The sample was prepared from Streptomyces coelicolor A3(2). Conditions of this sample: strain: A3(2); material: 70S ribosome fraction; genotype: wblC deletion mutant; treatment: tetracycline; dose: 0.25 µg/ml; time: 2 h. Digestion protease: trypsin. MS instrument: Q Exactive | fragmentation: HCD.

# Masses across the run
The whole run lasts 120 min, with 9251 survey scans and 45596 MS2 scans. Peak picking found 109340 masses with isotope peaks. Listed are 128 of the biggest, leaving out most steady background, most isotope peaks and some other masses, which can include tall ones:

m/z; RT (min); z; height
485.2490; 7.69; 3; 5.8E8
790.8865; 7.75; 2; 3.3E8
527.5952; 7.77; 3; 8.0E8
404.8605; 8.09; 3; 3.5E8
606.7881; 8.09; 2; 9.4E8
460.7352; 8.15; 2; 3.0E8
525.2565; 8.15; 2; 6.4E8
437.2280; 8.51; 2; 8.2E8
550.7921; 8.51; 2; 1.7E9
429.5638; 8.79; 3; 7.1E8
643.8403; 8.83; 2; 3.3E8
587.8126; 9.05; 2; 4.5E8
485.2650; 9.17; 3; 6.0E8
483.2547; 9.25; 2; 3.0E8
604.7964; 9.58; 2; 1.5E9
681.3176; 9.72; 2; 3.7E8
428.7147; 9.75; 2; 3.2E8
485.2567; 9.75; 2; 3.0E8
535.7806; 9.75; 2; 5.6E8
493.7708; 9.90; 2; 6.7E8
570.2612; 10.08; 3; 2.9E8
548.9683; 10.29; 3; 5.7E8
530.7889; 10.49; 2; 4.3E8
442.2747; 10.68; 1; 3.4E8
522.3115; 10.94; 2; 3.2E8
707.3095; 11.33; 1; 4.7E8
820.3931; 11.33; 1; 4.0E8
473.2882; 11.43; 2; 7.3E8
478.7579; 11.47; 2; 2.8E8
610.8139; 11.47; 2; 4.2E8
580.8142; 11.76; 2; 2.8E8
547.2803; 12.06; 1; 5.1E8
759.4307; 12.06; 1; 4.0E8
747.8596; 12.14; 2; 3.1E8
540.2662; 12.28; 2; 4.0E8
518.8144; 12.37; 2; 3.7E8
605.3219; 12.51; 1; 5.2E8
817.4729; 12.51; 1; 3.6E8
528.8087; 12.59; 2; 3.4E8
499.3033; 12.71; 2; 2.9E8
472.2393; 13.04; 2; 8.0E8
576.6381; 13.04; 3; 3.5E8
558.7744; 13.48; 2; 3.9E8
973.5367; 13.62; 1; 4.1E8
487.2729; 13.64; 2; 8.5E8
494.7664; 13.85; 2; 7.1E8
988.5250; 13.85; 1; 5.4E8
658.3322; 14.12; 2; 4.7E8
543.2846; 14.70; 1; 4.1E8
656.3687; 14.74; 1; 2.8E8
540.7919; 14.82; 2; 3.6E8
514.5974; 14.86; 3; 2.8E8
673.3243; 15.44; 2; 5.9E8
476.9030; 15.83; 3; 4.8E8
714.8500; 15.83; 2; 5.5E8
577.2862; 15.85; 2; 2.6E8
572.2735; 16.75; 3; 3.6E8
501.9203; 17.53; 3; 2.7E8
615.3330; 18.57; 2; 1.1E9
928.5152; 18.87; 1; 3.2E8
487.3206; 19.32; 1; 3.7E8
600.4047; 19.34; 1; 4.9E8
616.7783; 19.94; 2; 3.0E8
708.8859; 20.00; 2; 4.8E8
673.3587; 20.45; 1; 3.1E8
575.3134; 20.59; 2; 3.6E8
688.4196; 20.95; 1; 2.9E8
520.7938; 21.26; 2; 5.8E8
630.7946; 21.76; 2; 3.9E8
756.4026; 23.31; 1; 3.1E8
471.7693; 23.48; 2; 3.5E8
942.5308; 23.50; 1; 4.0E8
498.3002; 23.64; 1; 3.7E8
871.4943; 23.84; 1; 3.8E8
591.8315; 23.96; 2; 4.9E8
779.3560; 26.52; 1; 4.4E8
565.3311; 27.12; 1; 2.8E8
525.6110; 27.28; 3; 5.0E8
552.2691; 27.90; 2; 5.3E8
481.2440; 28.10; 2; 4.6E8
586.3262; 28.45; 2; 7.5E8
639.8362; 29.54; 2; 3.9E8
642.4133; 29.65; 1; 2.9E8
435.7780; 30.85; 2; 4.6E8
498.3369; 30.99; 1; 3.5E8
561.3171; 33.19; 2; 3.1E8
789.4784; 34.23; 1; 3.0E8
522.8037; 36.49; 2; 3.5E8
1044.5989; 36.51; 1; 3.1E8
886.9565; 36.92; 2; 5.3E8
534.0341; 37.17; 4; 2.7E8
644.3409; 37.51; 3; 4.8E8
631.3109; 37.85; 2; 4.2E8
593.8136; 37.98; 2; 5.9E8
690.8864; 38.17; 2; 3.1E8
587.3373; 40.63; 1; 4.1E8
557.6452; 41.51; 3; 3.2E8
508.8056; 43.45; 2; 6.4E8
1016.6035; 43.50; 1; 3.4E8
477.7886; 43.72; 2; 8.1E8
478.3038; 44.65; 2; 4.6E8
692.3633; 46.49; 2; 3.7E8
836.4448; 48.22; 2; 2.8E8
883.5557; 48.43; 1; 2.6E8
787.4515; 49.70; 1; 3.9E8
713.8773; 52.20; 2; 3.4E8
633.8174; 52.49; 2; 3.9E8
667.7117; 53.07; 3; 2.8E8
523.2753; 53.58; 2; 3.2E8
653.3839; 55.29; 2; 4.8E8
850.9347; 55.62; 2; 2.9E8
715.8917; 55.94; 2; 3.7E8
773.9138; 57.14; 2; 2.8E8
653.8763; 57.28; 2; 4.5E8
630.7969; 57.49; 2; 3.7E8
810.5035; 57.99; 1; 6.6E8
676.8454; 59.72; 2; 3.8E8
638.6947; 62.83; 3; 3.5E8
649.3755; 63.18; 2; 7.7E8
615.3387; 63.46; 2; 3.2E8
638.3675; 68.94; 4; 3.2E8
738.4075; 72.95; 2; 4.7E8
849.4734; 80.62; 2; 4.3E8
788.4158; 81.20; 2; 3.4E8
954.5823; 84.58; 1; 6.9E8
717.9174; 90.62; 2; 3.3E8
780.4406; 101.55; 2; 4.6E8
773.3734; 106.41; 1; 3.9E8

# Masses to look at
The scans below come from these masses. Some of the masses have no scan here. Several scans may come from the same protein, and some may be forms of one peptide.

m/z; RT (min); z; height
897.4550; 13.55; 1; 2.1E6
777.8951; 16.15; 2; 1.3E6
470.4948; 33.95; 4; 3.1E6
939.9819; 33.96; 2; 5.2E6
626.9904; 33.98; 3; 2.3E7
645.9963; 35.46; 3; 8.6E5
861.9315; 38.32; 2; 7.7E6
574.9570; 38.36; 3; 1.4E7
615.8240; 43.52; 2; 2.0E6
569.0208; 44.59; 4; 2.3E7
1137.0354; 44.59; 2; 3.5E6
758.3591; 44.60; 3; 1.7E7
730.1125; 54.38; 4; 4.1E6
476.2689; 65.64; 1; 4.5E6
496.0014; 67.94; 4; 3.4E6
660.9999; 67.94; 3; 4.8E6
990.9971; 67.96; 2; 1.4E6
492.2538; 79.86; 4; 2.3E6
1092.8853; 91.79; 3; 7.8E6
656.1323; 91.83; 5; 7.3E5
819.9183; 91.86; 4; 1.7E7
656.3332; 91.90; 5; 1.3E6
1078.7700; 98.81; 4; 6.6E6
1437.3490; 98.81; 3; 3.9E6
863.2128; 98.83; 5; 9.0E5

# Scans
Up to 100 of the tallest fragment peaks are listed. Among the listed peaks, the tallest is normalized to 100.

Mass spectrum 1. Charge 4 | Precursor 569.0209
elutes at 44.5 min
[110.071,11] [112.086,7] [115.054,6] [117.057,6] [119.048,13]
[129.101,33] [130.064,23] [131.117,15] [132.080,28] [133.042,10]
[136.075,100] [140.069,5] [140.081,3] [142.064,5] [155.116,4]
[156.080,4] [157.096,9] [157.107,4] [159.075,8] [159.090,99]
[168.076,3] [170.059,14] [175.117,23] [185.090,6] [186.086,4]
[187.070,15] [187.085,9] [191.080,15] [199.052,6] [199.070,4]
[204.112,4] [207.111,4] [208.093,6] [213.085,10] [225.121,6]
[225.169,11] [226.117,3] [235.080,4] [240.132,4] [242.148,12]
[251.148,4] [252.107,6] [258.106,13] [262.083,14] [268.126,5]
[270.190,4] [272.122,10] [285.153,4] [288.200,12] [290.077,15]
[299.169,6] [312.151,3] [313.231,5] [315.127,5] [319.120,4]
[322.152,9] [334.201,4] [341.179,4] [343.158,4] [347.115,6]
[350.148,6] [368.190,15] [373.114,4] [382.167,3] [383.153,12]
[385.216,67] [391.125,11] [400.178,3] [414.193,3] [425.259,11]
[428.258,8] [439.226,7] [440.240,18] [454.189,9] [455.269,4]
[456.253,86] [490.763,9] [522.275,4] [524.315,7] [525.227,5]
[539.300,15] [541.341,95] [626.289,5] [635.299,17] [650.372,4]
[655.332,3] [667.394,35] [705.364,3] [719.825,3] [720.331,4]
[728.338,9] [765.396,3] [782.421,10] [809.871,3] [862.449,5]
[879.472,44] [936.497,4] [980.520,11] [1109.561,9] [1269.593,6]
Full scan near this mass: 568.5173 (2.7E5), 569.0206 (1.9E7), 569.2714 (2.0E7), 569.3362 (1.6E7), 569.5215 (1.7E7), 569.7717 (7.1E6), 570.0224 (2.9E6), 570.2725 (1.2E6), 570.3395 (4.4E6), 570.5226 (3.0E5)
Fragment matches: 175.117: y1+, 288.200: y2+, 425.259: y3+, 539.300: y4+, 667.394: y5+, 334.201: y5++, 782.421: y6+, 879.472: y7+, 440.240: y7++, 980.520: y8+, 490.763: y8++, 1109.561: y9+, 1269.593: y10+, 635.299: y10++, 728.338: y11++, 809.871: y12++, 242.148: b2+, 299.169: b3+, 655.332: b7+, 157.107: y1-H2O+, 270.190: y2-H2O+, 522.275: y4-NH3+, 650.372: y5-NH3+, 765.396: y6-NH3+, 862.449: y7-NH3+, 626.289: y10-H2O++, 719.825: y11-NH3++, 225.121: b2-NH3+, 258.106: int DAA, 272.122: int GVD, 285.153: int QGV, 341.179: int PDK, 343.158: int GVDA, 373.114: int C(cam)ET-H2O, 391.125: int C(cam)ET, 400.178: int QGVD, 705.364: int PDKNHL, 110.071: immonium H, 112.086: immonium R-NH3, 133.042: immonium C(cam), 136.075: immonium Y, 159.090: immonium W, 720.331: y11-NH3++ isotope
Hits:
  LQGVDAAYWC(cam)ETPDKNHLR (0.99)

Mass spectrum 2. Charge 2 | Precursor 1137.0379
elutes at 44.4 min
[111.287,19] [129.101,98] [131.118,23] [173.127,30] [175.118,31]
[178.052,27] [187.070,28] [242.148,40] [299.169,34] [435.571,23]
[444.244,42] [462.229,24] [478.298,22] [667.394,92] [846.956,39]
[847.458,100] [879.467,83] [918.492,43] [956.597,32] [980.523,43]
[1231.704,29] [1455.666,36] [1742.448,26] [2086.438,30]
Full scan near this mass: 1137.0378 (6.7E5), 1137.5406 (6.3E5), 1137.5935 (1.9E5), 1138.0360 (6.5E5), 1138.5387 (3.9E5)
The same neutral mass as scan 1, in a different charge state and at about the same time. Recurring here: that scan's b2+, b3+, y1+, y5+, y7+ and y8+.
Fragment matches: 175.118: y1+, 667.394: y5+, 879.467: y7+, 980.523: y8+, 1455.666: y11+, 242.148: b2+, 299.169: b3+
Hits:
  LQGVDAAYWC(cam)ETPDKNHLR (0.90)

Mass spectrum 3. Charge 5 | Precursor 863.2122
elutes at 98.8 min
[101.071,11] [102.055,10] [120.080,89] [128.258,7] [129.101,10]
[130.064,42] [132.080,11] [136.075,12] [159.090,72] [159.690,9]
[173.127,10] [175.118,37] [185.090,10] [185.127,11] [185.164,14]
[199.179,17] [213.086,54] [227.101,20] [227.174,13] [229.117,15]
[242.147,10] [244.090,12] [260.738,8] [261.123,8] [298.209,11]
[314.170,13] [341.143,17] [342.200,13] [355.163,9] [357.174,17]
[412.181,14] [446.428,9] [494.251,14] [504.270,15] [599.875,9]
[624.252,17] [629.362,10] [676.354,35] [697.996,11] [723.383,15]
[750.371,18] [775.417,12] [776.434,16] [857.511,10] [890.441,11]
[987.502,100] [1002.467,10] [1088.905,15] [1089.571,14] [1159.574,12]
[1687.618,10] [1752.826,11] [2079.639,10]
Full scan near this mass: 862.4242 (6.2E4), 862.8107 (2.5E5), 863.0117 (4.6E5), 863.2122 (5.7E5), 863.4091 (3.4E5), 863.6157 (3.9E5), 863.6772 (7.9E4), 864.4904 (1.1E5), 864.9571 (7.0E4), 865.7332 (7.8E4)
Fragment matches: 175.118: y1+, 504.270: y4+, 676.354: y6+, 775.417: y7+, 890.441: y8+, 987.502: y9+, 494.251: y9++, 1159.574: y11+, 750.371: y14++, 242.147: b2+, 357.174: b3+, 185.090: int PD-CO, 185.127: int LA, 199.179: int LL-CO, 213.086: int PD, 227.101: int PE, 227.174: int LL, 229.117: int DL, 244.090: int QD, 298.209: int LLA, 341.143: int PEN, 342.200: int DLL, 412.181: int PENA, 624.252: int PDPENA, 101.071: immonium Q, 102.055: immonium E, 120.080: immonium F, 159.090: immonium W
Hits:
  LQDLLAPEGAFEPEVHSGFEFWVPDPENATPDVTASLER selected as M+2 (0.85)
  something unlisted (0.15)

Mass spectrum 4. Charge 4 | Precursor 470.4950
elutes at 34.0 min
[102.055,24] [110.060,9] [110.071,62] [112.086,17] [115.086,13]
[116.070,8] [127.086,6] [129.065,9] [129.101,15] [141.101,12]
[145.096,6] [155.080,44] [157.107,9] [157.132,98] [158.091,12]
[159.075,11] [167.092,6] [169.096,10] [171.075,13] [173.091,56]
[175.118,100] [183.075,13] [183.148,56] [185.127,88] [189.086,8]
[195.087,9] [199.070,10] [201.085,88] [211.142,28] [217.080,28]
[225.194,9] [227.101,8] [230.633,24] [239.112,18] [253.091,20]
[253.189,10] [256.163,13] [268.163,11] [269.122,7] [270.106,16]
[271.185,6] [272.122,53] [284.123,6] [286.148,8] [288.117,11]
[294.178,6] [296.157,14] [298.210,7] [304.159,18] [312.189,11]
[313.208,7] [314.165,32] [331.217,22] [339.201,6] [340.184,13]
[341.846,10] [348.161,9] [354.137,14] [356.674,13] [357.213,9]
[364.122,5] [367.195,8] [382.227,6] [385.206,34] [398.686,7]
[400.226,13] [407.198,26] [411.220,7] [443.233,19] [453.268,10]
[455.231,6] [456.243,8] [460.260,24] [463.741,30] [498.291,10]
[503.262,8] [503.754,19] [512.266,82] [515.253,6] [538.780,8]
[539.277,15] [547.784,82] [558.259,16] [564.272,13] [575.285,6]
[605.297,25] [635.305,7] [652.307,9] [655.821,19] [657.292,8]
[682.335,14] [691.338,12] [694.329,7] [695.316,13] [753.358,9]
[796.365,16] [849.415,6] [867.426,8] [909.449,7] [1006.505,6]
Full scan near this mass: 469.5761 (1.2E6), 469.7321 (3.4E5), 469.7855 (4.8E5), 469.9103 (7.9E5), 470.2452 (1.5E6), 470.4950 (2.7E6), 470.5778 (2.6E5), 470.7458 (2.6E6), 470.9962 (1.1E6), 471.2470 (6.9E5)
Fragment matches: 175.118: y1+, 331.217: y2+, 460.260: y3+, 230.633: y3++, 575.285: y4+, 356.674: y5++, 407.198: y6++, 463.741: y7++, 512.266: y8++, 341.846: y8+++, 547.784: y9++, 605.297: y10++, 655.821: y11++, 691.338: y12++, 185.127: b2+, 314.165: b3+, 385.206: b4+, 498.291: b5+, 157.107: y1-H2O+, 158.091: y1-NH3+, 313.208: y2-H2O+, 443.233: y3-NH3+, 558.259: y4-NH3+, 694.329: y5-H2O+, 695.316: y5-NH3+, 348.161: y5-NH3++, 796.365: y6-NH3+, 398.686: y6-NH3++, 909.449: y7-NH3+, 455.231: y7-NH3++, 1006.505: y8-NH3+, 503.262: y8-H2O++, 503.754: y8-NH3++, 538.780: y9-H2O++, 682.335: y12-H2O++, 296.157: b3-H2O+, 367.195: b4-H2O+, 157.132: a2+, 357.213: a4+, 141.101: int AP-CO, 145.096: int AT-CO, 155.080: int AT-H2O, 169.096: int AP, 173.091: int AT, 183.075: int AE-H2O, 183.148: int PL-CO, 189.086: int TD-CO, 199.070: int TD-H2O, 201.085: int AE, 211.142: int PL, 217.080: int TD, 239.112: int TH, 253.091: int HD, 256.163: int ALA, 270.106: int ATD-H2O, 272.122: int AEA, 284.123: int DAP, 286.148: int ER, 288.117: int ATD, 294.178: int PLT-H2O, 312.189: int PLT, 354.137: int THD, 564.272: int PLTHD, 102.055: immonium E, 110.071: immonium H, 112.086: immonium R-NH3
Hits:
  LAEALATDAPLTHDERR (0.99)

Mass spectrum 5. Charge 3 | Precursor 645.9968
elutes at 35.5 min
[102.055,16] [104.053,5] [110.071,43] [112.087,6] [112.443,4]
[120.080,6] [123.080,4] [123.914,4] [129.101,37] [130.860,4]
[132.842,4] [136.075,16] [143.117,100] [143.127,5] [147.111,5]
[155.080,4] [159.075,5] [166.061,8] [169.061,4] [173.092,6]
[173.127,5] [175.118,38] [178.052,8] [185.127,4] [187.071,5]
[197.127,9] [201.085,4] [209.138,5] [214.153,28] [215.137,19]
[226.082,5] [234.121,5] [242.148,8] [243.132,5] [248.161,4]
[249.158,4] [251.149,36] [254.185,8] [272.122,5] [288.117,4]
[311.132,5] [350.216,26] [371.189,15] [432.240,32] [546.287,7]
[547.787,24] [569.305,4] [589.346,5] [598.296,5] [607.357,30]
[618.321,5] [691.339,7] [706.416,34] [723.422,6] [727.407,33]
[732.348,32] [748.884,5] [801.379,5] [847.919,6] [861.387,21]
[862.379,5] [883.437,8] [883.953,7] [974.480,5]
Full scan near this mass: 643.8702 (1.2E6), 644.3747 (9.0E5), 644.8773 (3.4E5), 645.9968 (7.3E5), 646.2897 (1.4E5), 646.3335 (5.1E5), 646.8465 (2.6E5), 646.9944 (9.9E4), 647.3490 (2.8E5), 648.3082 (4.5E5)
Fragment matches: 175.118: y1+, 547.787: y9++, 691.339: y12++, 847.919: y15++, 883.437: y16++, 242.148: b2+, 371.189: b3+, 143.117: a1+, 214.153: a2+, 272.122: int AEA, 288.117: int ATD, 102.055: immonium E, 110.071: immonium H, 112.087: immonium R-NH3
Hits:
  (cam)-LAEALATDAPLTHDERR (0.40)
  something unlisted (0.60)

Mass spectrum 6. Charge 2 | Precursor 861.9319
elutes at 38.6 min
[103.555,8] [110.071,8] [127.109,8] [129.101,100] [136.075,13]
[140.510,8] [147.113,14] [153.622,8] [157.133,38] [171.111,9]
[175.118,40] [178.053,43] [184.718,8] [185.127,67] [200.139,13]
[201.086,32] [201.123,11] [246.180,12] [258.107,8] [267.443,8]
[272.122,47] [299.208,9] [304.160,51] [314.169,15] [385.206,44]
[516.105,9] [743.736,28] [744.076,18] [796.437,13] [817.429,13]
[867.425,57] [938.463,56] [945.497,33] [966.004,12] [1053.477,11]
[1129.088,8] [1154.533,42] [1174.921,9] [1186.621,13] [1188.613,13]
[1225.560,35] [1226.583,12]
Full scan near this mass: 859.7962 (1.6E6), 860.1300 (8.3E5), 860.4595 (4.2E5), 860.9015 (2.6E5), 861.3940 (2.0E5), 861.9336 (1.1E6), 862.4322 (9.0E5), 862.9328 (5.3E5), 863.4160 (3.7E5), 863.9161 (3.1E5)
Compared with scan 4, this peptide measures about 156.10 Da lighter. Shared peaks include that scan's b2+, b3+, b4+ and y1+. Moved by the same mass: that scan's y3+ to 304.160 (y2+ here).
Fragment matches: 175.118: y1+, 304.160: y2+, 867.425: y7+, 938.463: y8+, 1053.477: y9+, 1154.533: y10+, 1225.560: y11+, 185.127: b2+, 314.169: b3+, 385.206: b4+, 157.133: a2+, 201.086: int AE, 272.122: int AEA, 110.071: immonium H
Hits:
  LAEALATDAPLTHDER (0.99)

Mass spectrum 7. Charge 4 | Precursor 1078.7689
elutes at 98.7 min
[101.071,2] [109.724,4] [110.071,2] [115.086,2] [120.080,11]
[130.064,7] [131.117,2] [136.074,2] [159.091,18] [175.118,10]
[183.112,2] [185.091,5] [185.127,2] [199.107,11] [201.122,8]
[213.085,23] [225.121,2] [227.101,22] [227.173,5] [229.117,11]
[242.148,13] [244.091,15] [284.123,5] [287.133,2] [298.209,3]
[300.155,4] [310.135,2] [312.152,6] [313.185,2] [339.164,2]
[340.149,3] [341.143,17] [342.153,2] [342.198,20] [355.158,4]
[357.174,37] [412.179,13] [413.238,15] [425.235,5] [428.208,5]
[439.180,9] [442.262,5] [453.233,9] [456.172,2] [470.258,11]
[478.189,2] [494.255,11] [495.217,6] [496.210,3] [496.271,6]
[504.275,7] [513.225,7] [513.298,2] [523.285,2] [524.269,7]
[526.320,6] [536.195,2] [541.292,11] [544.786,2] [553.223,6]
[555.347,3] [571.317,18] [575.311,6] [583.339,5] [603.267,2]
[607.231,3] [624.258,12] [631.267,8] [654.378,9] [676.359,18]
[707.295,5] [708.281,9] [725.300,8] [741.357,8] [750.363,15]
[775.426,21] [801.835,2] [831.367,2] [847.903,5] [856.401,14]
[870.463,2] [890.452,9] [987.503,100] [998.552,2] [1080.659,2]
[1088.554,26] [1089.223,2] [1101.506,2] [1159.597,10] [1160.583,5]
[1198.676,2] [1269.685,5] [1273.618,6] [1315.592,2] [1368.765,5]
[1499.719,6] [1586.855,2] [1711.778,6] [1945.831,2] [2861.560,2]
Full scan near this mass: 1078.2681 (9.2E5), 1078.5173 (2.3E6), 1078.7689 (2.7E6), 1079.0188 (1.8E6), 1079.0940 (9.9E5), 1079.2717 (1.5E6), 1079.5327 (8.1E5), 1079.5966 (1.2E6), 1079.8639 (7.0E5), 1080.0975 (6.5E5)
Fragment matches: 175.118: y1+, 504.275: y4+, 575.311: y5+, 676.359: y6+, 775.426: y7+, 890.452: y8+, 987.503: y9+, 494.255: y9++, 1088.554: y10+, 1159.597: y11+, 1273.618: y12+, 1499.719: y14+, 750.363: y14++, 856.401: y16++, 1101.506: y29+++, 242.148: b2+, 357.174: b3+, 470.258: b4+, 583.339: b5+, 654.378: b6+, 287.133: y2-NH3+, 741.357: y14-H2O++, 225.121: b2-NH3+, 339.164: b3-H2O+, 340.149: b3-NH3+, 453.233: b4-NH3+, 442.262: a4+, 555.347: a5+, 183.112: int VT-H2O, 185.091: int PD-CO, 185.127: int LA, 199.107: int TP, 201.122: int VT, 213.085: int PD, 227.101: int PE, 227.173: int LL, 229.117: int DL, 244.091: int QD, 284.123: int PEG, 298.209: int LLA, 310.135: int PDP, 312.152: int VPD, 341.143: int PEN, 342.198: int DLL, 355.158: int APEG, 412.179: int PENA, 413.238: int DLLA, 439.180: int PDPE, 456.172: int DPEN, 513.225: int PENAT, 553.223: int PDPEN, 624.258: int PDPENA, 631.267: int PEGAFE, 101.071: immonium Q, 110.071: immonium H, 120.080: immonium F, 159.091: immonium W
Hits:
  LQDLLAPEGAFEPEVHSGFEFWVPDPENATPDVTASLER selected as M+2 (0.90)

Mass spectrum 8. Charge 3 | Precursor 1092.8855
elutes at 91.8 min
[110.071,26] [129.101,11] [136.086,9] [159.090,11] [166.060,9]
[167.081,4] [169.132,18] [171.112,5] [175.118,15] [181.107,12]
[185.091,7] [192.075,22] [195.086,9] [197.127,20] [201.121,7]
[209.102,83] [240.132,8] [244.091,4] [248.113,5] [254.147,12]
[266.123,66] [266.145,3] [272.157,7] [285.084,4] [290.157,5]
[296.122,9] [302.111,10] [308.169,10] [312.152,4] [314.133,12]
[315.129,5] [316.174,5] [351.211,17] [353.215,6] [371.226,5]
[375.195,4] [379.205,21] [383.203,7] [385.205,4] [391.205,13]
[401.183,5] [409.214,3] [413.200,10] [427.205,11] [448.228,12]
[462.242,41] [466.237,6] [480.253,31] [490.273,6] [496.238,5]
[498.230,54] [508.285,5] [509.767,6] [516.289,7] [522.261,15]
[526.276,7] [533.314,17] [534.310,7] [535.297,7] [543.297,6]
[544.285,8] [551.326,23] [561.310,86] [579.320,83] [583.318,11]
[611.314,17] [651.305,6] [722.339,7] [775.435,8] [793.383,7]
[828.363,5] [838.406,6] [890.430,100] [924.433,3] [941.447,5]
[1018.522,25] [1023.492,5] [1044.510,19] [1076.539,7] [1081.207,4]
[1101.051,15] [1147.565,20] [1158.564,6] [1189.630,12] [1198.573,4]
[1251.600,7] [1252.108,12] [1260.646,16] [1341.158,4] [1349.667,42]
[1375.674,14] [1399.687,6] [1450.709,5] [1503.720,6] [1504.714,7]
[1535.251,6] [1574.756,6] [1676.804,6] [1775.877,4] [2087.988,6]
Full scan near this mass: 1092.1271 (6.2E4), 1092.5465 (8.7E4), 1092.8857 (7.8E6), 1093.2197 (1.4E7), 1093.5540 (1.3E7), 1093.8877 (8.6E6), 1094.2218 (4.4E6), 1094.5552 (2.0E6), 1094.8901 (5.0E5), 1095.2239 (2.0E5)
Fragment matches: 175.118: y1+, 375.195: y3+, 522.261: y4+, 651.305: y5+, 722.339: y6+, 793.383: y7+, 890.430: y8+, 1018.522: y9+, 509.767: y9++, 1147.565: y10+, 1260.646: y11+, 1375.674: y12+, 1503.720: y13+, 1574.756: y14+, 838.406: y15++, 2087.988: y19+, 1044.510: y19++, 1101.051: y20++, 1158.564: y21++, 1251.600: y22++, 1349.667: y24++, 209.102: b2+, 266.123: b3+, 379.205: b4+, 480.253: b5+, 579.320: b6+, 775.435: b8+, 1076.539: b10+, 1189.630: b11+, 1341.158: y24-NH3++, 248.113: b3-H2O+, 462.242: b5-H2O+, 561.310: b6-H2O+, 181.107: a2+, 351.211: a4+, 551.326: a6+, 167.081: int PS-H2O, 169.132: int VP-CO, 171.112: int GL, 185.091: int PS, 195.086: int HG, 197.127: int VP, 201.121: int TV, 240.132: int PAA, 244.091: int QD, 254.147: int GLT-H2O, 272.157: int GLT, 296.122: int PSE-H2O, 302.111: int WD, 308.169: int HGL, 314.133: int PSE, 315.129: int AQD, 353.215: int IEK-H2O, 371.226: int IEK, 383.203: int PVW, 409.214: int HGLT, 413.200: int DLPS, 498.230: int PVWD, 611.314: int PVWDL, 110.071: immonium H, 159.090: immonium W, 1252.108: y22++ isotope, 1504.714: y13+ isotope
Hits:
  AHGLTVPVWDLPSEVTAQDIEKPAAEFAER (0.99)

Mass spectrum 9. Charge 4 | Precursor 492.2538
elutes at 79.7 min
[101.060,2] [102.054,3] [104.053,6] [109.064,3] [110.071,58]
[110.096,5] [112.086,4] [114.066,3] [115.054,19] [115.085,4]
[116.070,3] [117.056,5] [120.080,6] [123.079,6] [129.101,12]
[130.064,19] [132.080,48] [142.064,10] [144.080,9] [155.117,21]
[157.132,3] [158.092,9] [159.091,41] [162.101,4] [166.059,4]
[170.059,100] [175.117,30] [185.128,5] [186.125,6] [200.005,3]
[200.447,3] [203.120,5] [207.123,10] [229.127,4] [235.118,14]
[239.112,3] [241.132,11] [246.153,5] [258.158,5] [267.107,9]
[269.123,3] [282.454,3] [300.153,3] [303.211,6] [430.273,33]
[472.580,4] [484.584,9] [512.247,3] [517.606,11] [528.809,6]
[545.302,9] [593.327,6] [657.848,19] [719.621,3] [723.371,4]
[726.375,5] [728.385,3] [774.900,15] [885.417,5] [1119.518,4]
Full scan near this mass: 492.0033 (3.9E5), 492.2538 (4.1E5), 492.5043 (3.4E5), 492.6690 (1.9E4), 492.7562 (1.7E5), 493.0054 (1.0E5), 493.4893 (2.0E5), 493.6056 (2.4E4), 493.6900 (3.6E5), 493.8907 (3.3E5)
Fragment matches: 175.117: y1+, 246.153: y2+, 430.273: y4+, 545.302: y5+, 528.809: y9++, 593.327: y10++, 657.848: y11++, 726.375: y12++, 484.584: y12+++, 774.900: y13++, 158.092: y1-NH3+, 229.127: y2-NH3+, 258.158: a2+, 300.153: int LDA, 102.054: immonium E, 104.053: immonium M, 110.071: immonium H, 112.086: immonium R-NH3, 159.091: immonium W
Hits:
  WVMPHEEERLLDALAR selected as M+1 (0.99)

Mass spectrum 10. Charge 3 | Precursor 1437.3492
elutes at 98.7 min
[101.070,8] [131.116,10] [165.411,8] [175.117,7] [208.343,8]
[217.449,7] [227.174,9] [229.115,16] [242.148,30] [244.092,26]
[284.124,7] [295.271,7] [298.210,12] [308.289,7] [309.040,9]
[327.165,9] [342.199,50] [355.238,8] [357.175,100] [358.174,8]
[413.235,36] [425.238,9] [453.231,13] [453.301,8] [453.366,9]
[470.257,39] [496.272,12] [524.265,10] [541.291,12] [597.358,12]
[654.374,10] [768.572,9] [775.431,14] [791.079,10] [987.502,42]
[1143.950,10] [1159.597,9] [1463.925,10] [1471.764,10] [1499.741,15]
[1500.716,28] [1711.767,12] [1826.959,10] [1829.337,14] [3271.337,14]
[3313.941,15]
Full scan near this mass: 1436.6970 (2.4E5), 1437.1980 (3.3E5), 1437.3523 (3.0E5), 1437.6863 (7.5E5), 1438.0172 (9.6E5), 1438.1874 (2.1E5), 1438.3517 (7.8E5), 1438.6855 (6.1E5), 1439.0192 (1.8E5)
Fragment matches: 175.117: y1+, 775.431: y7+, 987.502: y9+, 1159.597: y11+, 1499.741: y14+, 242.148: b2+, 357.175: b3+, 470.257: b4+, 654.374: b6+, 453.231: b4-NH3+, 284.124: int PEG, 298.210: int LLA, 342.199: int DLL, 413.235: int DLLA, 101.070: immonium Q
Hits:
  LQDLLAPEGAFEPEVHSGFEFWVPDPENATPDVTASLER (0.60)
  something unlisted (0.40)

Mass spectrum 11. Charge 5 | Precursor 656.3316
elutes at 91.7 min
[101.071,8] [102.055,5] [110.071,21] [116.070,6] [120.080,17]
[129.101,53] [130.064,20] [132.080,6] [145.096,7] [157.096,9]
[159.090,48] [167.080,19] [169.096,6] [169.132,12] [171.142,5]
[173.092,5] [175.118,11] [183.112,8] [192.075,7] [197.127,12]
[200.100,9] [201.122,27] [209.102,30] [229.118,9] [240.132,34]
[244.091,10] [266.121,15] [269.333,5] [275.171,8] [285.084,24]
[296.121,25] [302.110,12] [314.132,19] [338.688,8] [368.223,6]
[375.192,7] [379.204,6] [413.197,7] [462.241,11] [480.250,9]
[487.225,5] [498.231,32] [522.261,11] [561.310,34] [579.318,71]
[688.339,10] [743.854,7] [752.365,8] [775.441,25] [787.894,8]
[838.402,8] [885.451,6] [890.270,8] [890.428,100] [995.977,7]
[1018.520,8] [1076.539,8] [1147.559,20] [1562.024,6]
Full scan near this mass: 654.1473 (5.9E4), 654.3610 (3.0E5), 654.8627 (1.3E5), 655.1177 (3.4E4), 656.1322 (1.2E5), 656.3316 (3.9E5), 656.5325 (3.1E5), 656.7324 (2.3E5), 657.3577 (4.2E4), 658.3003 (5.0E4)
Fragment matches: 175.118: y1+, 375.192: y3+, 522.261: y4+, 890.428: y8+, 1018.520: y9+, 1147.559: y10+, 688.339: y12++, 752.365: y13++, 838.402: y15++, 995.977: y18++, 209.102: b2+, 266.121: b3+, 379.204: b4+, 480.250: b5+, 579.318: b6+, 338.688: b7++, 775.441: b8+, 1076.539: b10+, 743.854: y13-NH3++, 462.241: b5-H2O+, 561.310: b6-H2O+, 145.096: int TA-CO, 169.096: int PA, 169.132: int VP-CO, 173.092: int TA, 183.112: int TV-H2O, 197.127: int VP, 200.100: int AQ, 201.122: int TV, 229.118: int DL, 240.132: int PAA, 244.091: int QD, 296.121: int PSE-H2O, 302.110: int WD, 314.132: int PSE, 368.223: int KPAA, 413.197: int DLPS, 498.231: int PVWD, 101.071: immonium Q, 102.055: immonium E, 110.071: immonium H, 120.080: immonium F, 159.090: immonium W
Hits:
  AHGLTVPVWDLPSEVTAQDIEKPAAEFAER selected as M+1 (0.99)

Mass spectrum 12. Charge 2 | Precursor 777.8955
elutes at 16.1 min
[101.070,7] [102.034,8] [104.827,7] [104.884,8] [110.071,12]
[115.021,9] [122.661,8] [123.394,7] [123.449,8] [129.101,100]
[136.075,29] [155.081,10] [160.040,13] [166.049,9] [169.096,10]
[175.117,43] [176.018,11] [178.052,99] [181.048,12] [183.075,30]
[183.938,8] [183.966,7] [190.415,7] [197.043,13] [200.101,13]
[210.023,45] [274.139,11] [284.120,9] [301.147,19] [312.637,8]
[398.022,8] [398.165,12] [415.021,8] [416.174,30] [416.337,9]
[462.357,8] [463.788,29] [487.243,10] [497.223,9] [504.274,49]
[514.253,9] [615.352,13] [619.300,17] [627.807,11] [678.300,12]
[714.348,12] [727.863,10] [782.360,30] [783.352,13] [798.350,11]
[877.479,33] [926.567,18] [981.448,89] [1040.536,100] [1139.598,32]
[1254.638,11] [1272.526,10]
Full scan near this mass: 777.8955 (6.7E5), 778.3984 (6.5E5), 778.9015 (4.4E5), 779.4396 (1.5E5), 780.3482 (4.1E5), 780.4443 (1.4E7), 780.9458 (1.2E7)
Fragment matches: 274.139: y3+, 615.352: y6+, 877.479: y8+, 1040.536: y9+, 1139.598: y10+, 1254.638: y11+, 301.147: b3+, 416.174: b4+, 678.300: b6+, 619.300: y11-NH3++, 169.096: b2-NH3+, 284.120: b3-NH3+, 398.165: b4-H2O+, 497.223: b5-H2O+, 136.075: immonium Y
Hits:
  KGDDVYVYGRKPGT (0.90)

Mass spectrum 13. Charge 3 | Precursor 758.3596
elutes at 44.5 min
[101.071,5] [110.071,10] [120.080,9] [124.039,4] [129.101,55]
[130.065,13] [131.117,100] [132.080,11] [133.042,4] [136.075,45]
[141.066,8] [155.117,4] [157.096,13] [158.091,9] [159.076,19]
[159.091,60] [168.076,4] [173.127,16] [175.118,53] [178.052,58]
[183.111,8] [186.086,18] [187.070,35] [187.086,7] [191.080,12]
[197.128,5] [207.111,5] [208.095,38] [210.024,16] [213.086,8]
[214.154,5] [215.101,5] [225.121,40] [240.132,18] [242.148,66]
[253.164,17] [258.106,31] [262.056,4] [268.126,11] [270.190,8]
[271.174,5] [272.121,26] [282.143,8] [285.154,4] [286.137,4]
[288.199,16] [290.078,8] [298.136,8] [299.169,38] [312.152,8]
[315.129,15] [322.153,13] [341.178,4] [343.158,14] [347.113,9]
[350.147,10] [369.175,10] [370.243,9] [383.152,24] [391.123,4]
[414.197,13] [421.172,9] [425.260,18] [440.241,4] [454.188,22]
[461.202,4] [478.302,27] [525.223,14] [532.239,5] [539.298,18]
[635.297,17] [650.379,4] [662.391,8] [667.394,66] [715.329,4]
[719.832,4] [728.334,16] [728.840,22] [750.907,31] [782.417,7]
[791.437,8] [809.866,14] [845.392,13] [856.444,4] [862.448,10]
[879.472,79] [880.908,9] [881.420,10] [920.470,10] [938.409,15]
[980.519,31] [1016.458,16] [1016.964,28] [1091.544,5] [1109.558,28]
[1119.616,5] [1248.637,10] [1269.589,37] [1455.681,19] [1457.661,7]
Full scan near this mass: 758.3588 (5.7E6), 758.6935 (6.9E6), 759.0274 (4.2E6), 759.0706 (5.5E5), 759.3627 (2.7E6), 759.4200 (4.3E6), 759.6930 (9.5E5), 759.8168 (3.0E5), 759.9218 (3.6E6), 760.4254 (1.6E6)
Same neutral mass as scan 1, in a different charge state and at about the same time. Shared peaks include that scan's y7+, y7++, y8+, y9+, y10+, y10++, y11++ and y12++.
Fragment matches: 175.118: y1+, 288.199: y2+, 425.260: y3+, 539.298: y4+, 667.394: y5+, 782.417: y6+, 879.472: y7+, 440.241: y7++, 980.519: y8+, 1109.558: y9+, 1269.589: y10+, 635.297: y10++, 1455.681: y11+, 728.334: y11++, 809.866: y12++, 845.392: y13++, 880.908: y14++, 938.409: y15++, 1016.458: y17++, 242.148: b2+, 299.169: b3+, 158.091: y1-NH3+, 270.190: y2-H2O+, 650.379: y5-NH3+, 862.448: y7-NH3+, 1091.544: y9-H2O+, 719.832: y11-NH3++, 225.121: b2-NH3+, 282.143: b3-NH3+, 214.154: a2+, 271.174: a3+, 129.101: int GV-CO, 157.096: int GV, 159.076: int DA-CO, 186.086: int QG, 187.070: int DA, 213.086: int PD, 215.101: int VD, 258.106: int DAA, 272.121: int GVD, 285.154: int QGV, 286.137: int VDA, 290.078: int C(cam)E, 322.153: int YW-CO, 341.178: int PDK, 343.158: int GVDA, 347.113: int WC(cam), 350.147: int YW, 391.123: int C(cam)ET, 101.071: immonium Q, 110.071: immonium H, 133.042: immonium C(cam), 136.075: immonium Y, 159.091: immonium W, 728.840: y11++ isotope, 1016.964: y17++ isotope
Hits:
  LQGVDAAYWC(cam)ETPDKNHLR (0.99)

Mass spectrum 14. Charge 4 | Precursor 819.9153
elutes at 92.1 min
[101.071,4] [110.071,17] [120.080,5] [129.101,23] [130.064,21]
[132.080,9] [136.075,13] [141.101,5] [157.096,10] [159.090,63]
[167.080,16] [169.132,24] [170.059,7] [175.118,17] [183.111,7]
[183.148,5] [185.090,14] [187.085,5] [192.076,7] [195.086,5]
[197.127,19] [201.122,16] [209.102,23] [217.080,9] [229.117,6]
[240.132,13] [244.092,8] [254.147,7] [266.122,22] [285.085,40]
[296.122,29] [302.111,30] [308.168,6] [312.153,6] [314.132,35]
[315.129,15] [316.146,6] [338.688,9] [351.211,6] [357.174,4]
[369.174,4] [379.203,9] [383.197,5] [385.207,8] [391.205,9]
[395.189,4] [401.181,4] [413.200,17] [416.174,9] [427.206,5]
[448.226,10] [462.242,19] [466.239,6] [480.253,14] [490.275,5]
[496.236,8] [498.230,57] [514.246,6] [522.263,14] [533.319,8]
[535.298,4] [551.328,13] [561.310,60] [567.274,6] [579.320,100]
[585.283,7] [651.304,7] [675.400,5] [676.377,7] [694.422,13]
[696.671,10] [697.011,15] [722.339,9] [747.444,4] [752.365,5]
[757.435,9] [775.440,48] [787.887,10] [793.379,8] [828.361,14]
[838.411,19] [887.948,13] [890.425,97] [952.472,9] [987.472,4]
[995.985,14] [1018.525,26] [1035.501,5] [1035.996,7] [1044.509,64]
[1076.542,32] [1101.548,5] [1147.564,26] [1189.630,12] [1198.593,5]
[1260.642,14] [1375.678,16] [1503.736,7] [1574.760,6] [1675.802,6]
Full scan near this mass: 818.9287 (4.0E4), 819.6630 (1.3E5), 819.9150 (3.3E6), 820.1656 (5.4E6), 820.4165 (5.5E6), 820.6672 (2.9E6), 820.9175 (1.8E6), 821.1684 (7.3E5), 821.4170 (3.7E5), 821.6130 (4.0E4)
The same neutral mass as scan 8, in a different charge state and at about the same time. The peaks in common include scan 8's y9+, y10+, y11+, y12+, y13+, y14+, y15++ and y19++.
Fragment matches: 175.118: y1+, 522.263: y4+, 651.304: y5+, 722.339: y6+, 793.379: y7+, 890.425: y8+, 1018.525: y9+, 1147.564: y10+, 383.197: y10+++, 1260.642: y11+, 1375.678: y12+, 1503.736: y13+, 752.365: y13++, 1574.760: y14+, 787.887: y14++, 1675.802: y15+, 838.411: y15++, 887.948: y16++, 952.472: y17++, 995.985: y18++, 1044.509: y19++, 696.671: y19+++, 209.102: b2+, 266.122: b3+, 379.203: b4+, 480.253: b5+, 579.320: b6+, 676.377: b7+, 338.688: b7++, 775.440: b8+, 1076.542: b10+, 1189.630: b11+, 987.472: y18-NH3++, 1035.501: y19-H2O++, 1035.996: y19-NH3++, 462.242: b5-H2O+, 561.310: b6-H2O+, 757.435: b8-H2O+, 351.211: a4+, 551.328: a6+, 747.444: a8+, 157.096: int PS-CO, 167.080: int PS-H2O, 169.132: int VP-CO, 183.111: int TV-H2O, 185.090: int PS, 195.086: int HG, 197.127: int VP, 201.122: int TV, 217.080: int SE, 229.117: int DL, 240.132: int PAA, 244.092: int QD, 296.122: int PSE-H2O, 302.111: int WD, 308.168: int HGL, 314.132: int PSE, 315.129: int AQD, 316.146: int SEV, 357.174: int QDI, 369.174: int PAAE, 401.181: int VWD, 413.200: int DLPS, 416.174: int TAQD, 498.230: int PVWD, 514.246: int PSEVT, 585.283: int PSEVTA, 101.071: immonium Q, 110.071: immonium H, 120.080: immonium F, 159.090: immonium W, 697.011: y19+++ isotope
Hits:
  AHGLTVPVWDLPSEVTAQDIEKPAAEFAER (0.99)

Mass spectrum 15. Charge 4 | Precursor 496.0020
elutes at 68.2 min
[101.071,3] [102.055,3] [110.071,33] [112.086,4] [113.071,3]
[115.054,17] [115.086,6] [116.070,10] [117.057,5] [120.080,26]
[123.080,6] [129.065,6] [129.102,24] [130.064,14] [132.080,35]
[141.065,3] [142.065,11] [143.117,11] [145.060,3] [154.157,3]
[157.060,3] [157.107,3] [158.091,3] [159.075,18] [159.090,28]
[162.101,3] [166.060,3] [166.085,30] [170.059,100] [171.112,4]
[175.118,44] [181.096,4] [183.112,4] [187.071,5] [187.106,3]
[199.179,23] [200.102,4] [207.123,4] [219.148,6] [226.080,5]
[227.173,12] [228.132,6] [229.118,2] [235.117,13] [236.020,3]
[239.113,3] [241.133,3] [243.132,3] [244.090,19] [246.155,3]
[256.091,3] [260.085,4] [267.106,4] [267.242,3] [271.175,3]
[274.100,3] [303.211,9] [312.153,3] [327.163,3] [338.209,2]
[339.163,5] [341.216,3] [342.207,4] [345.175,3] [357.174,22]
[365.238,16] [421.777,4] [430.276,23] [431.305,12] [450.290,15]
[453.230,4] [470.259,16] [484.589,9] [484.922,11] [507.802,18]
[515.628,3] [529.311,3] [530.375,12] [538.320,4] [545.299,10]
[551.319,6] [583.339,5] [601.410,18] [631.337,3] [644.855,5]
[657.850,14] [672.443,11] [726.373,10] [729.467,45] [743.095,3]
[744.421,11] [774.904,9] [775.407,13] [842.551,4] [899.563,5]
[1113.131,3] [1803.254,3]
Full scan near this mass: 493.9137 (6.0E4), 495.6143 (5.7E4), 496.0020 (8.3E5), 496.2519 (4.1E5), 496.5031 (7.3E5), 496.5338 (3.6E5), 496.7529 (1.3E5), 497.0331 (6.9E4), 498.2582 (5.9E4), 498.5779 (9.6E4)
Fragment matches: 175.118: y1+, 246.155: y2+, 430.276: y4+, 545.299: y5+, 657.850: y11++, 726.373: y12++, 484.589: y12+++, 774.904: y13++, 157.107: y1-H2O+, 158.091: y1-NH3+, 342.207: y3-NH3+, 102.055: immonium E, 110.071: immonium H, 112.086: immonium R-NH3, 159.090: immonium W, 484.922: y12+++ isotope, 775.407: y13++ isotope
Hits:
  WVM(ox)PHEEERLLDALAR (0.90)

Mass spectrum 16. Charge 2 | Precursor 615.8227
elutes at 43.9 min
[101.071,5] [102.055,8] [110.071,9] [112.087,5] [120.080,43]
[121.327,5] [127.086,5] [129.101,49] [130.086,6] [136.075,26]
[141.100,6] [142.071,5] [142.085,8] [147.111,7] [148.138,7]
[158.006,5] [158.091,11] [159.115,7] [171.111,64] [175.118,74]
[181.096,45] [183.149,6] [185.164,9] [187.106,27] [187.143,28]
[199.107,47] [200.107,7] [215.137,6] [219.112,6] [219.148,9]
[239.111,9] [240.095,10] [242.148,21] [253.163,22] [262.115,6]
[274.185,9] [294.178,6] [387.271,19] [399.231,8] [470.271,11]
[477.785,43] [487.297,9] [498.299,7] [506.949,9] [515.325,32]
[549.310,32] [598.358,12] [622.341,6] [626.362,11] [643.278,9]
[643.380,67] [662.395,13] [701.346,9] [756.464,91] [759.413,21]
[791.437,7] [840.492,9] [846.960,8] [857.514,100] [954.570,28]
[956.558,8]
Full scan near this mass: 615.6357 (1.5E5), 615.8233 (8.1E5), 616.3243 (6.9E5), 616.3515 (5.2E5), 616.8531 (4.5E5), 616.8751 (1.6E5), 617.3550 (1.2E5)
Fragment matches: none
Hits: no peptide assigned

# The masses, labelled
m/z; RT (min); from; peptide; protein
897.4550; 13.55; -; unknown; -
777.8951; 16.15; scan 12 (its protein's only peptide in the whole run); KGDDVYVYGRKPGT; Secreted protein (Q9EWT5) (rests on one peptide)
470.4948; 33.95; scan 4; LAEALATDAPLTHDERR; DUF5926 domain-containing protein (Q93J33)
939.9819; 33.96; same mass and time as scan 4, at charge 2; LAEALATDAPLTHDERR; DUF5926 domain-containing protein (Q93J33)
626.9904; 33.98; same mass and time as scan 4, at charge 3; LAEALATDAPLTHDERR; DUF5926 domain-containing protein (Q93J33)
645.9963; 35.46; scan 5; (cam)-LAEALATDAPLTHDERR (only a guess); DUF5926 domain-containing protein (Q93J33), if the peptide is right
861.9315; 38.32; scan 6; LAEALATDAPLTHDER; DUF5926 domain-containing protein (Q93J33)
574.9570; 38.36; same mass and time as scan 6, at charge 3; LAEALATDAPLTHDER; DUF5926 domain-containing protein (Q93J33)
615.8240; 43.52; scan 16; unknown; -
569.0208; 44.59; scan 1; LQGVDAAYWC(cam)ETPDKNHLR; DUF5926 domain-containing protein (Q93J33)
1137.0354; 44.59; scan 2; LQGVDAAYWC(cam)ETPDKNHLR; DUF5926 domain-containing protein (Q93J33)
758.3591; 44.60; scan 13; LQGVDAAYWC(cam)ETPDKNHLR; DUF5926 domain-containing protein (Q93J33)
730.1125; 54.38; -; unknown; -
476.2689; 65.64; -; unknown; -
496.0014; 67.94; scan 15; WVM(ox)PHEEERLLDALAR; DUF5926 domain-containing protein (Q93J33)
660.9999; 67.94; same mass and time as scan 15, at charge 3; WVM(ox)PHEEERLLDALAR; DUF5926 domain-containing protein (Q93J33)
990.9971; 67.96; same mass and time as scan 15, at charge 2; WVM(ox)PHEEERLLDALAR; DUF5926 domain-containing protein (Q93J33)
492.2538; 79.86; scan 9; WVMPHEEERLLDALAR selected as M+1; DUF5926 domain-containing protein (Q93J33)
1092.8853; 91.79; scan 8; AHGLTVPVWDLPSEVTAQDIEKPAAEFAER; DUF5926 domain-containing protein (Q93J33)
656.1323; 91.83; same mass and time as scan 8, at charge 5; AHGLTVPVWDLPSEVTAQDIEKPAAEFAER; DUF5926 domain-containing protein (Q93J33)
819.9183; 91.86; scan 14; AHGLTVPVWDLPSEVTAQDIEKPAAEFAER; DUF5926 domain-containing protein (Q93J33)
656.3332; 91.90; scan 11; AHGLTVPVWDLPSEVTAQDIEKPAAEFAER selected as M+1; DUF5926 domain-containing protein (Q93J33)
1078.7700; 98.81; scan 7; LQDLLAPEGAFEPEVHSGFEFWVPDPENATPDVTASLER selected as M+2; DUF5926 domain-containing protein (Q93J33)
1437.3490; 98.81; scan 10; LQDLLAPEGAFEPEVHSGFEFWVPDPENATPDVTASLER (uncertain); DUF5926 domain-containing protein (Q93J33), if the peptide is right
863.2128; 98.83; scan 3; LQDLLAPEGAFEPEVHSGFEFWVPDPENATPDVTASLER selected as M+2; DUF5926 domain-containing protein (Q93J33)

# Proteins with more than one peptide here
- Scans 1, 2, 3, 4, 6, 7, 8, 9, 11, 13, 14 and 15: 6 peptides of DUF5926 domain-containing protein (SCO3974, Q93J33). These scans cover residues 158-196, 207-241 and 262-308 of its 321 residues. Scans 5 and 10 may belong here too.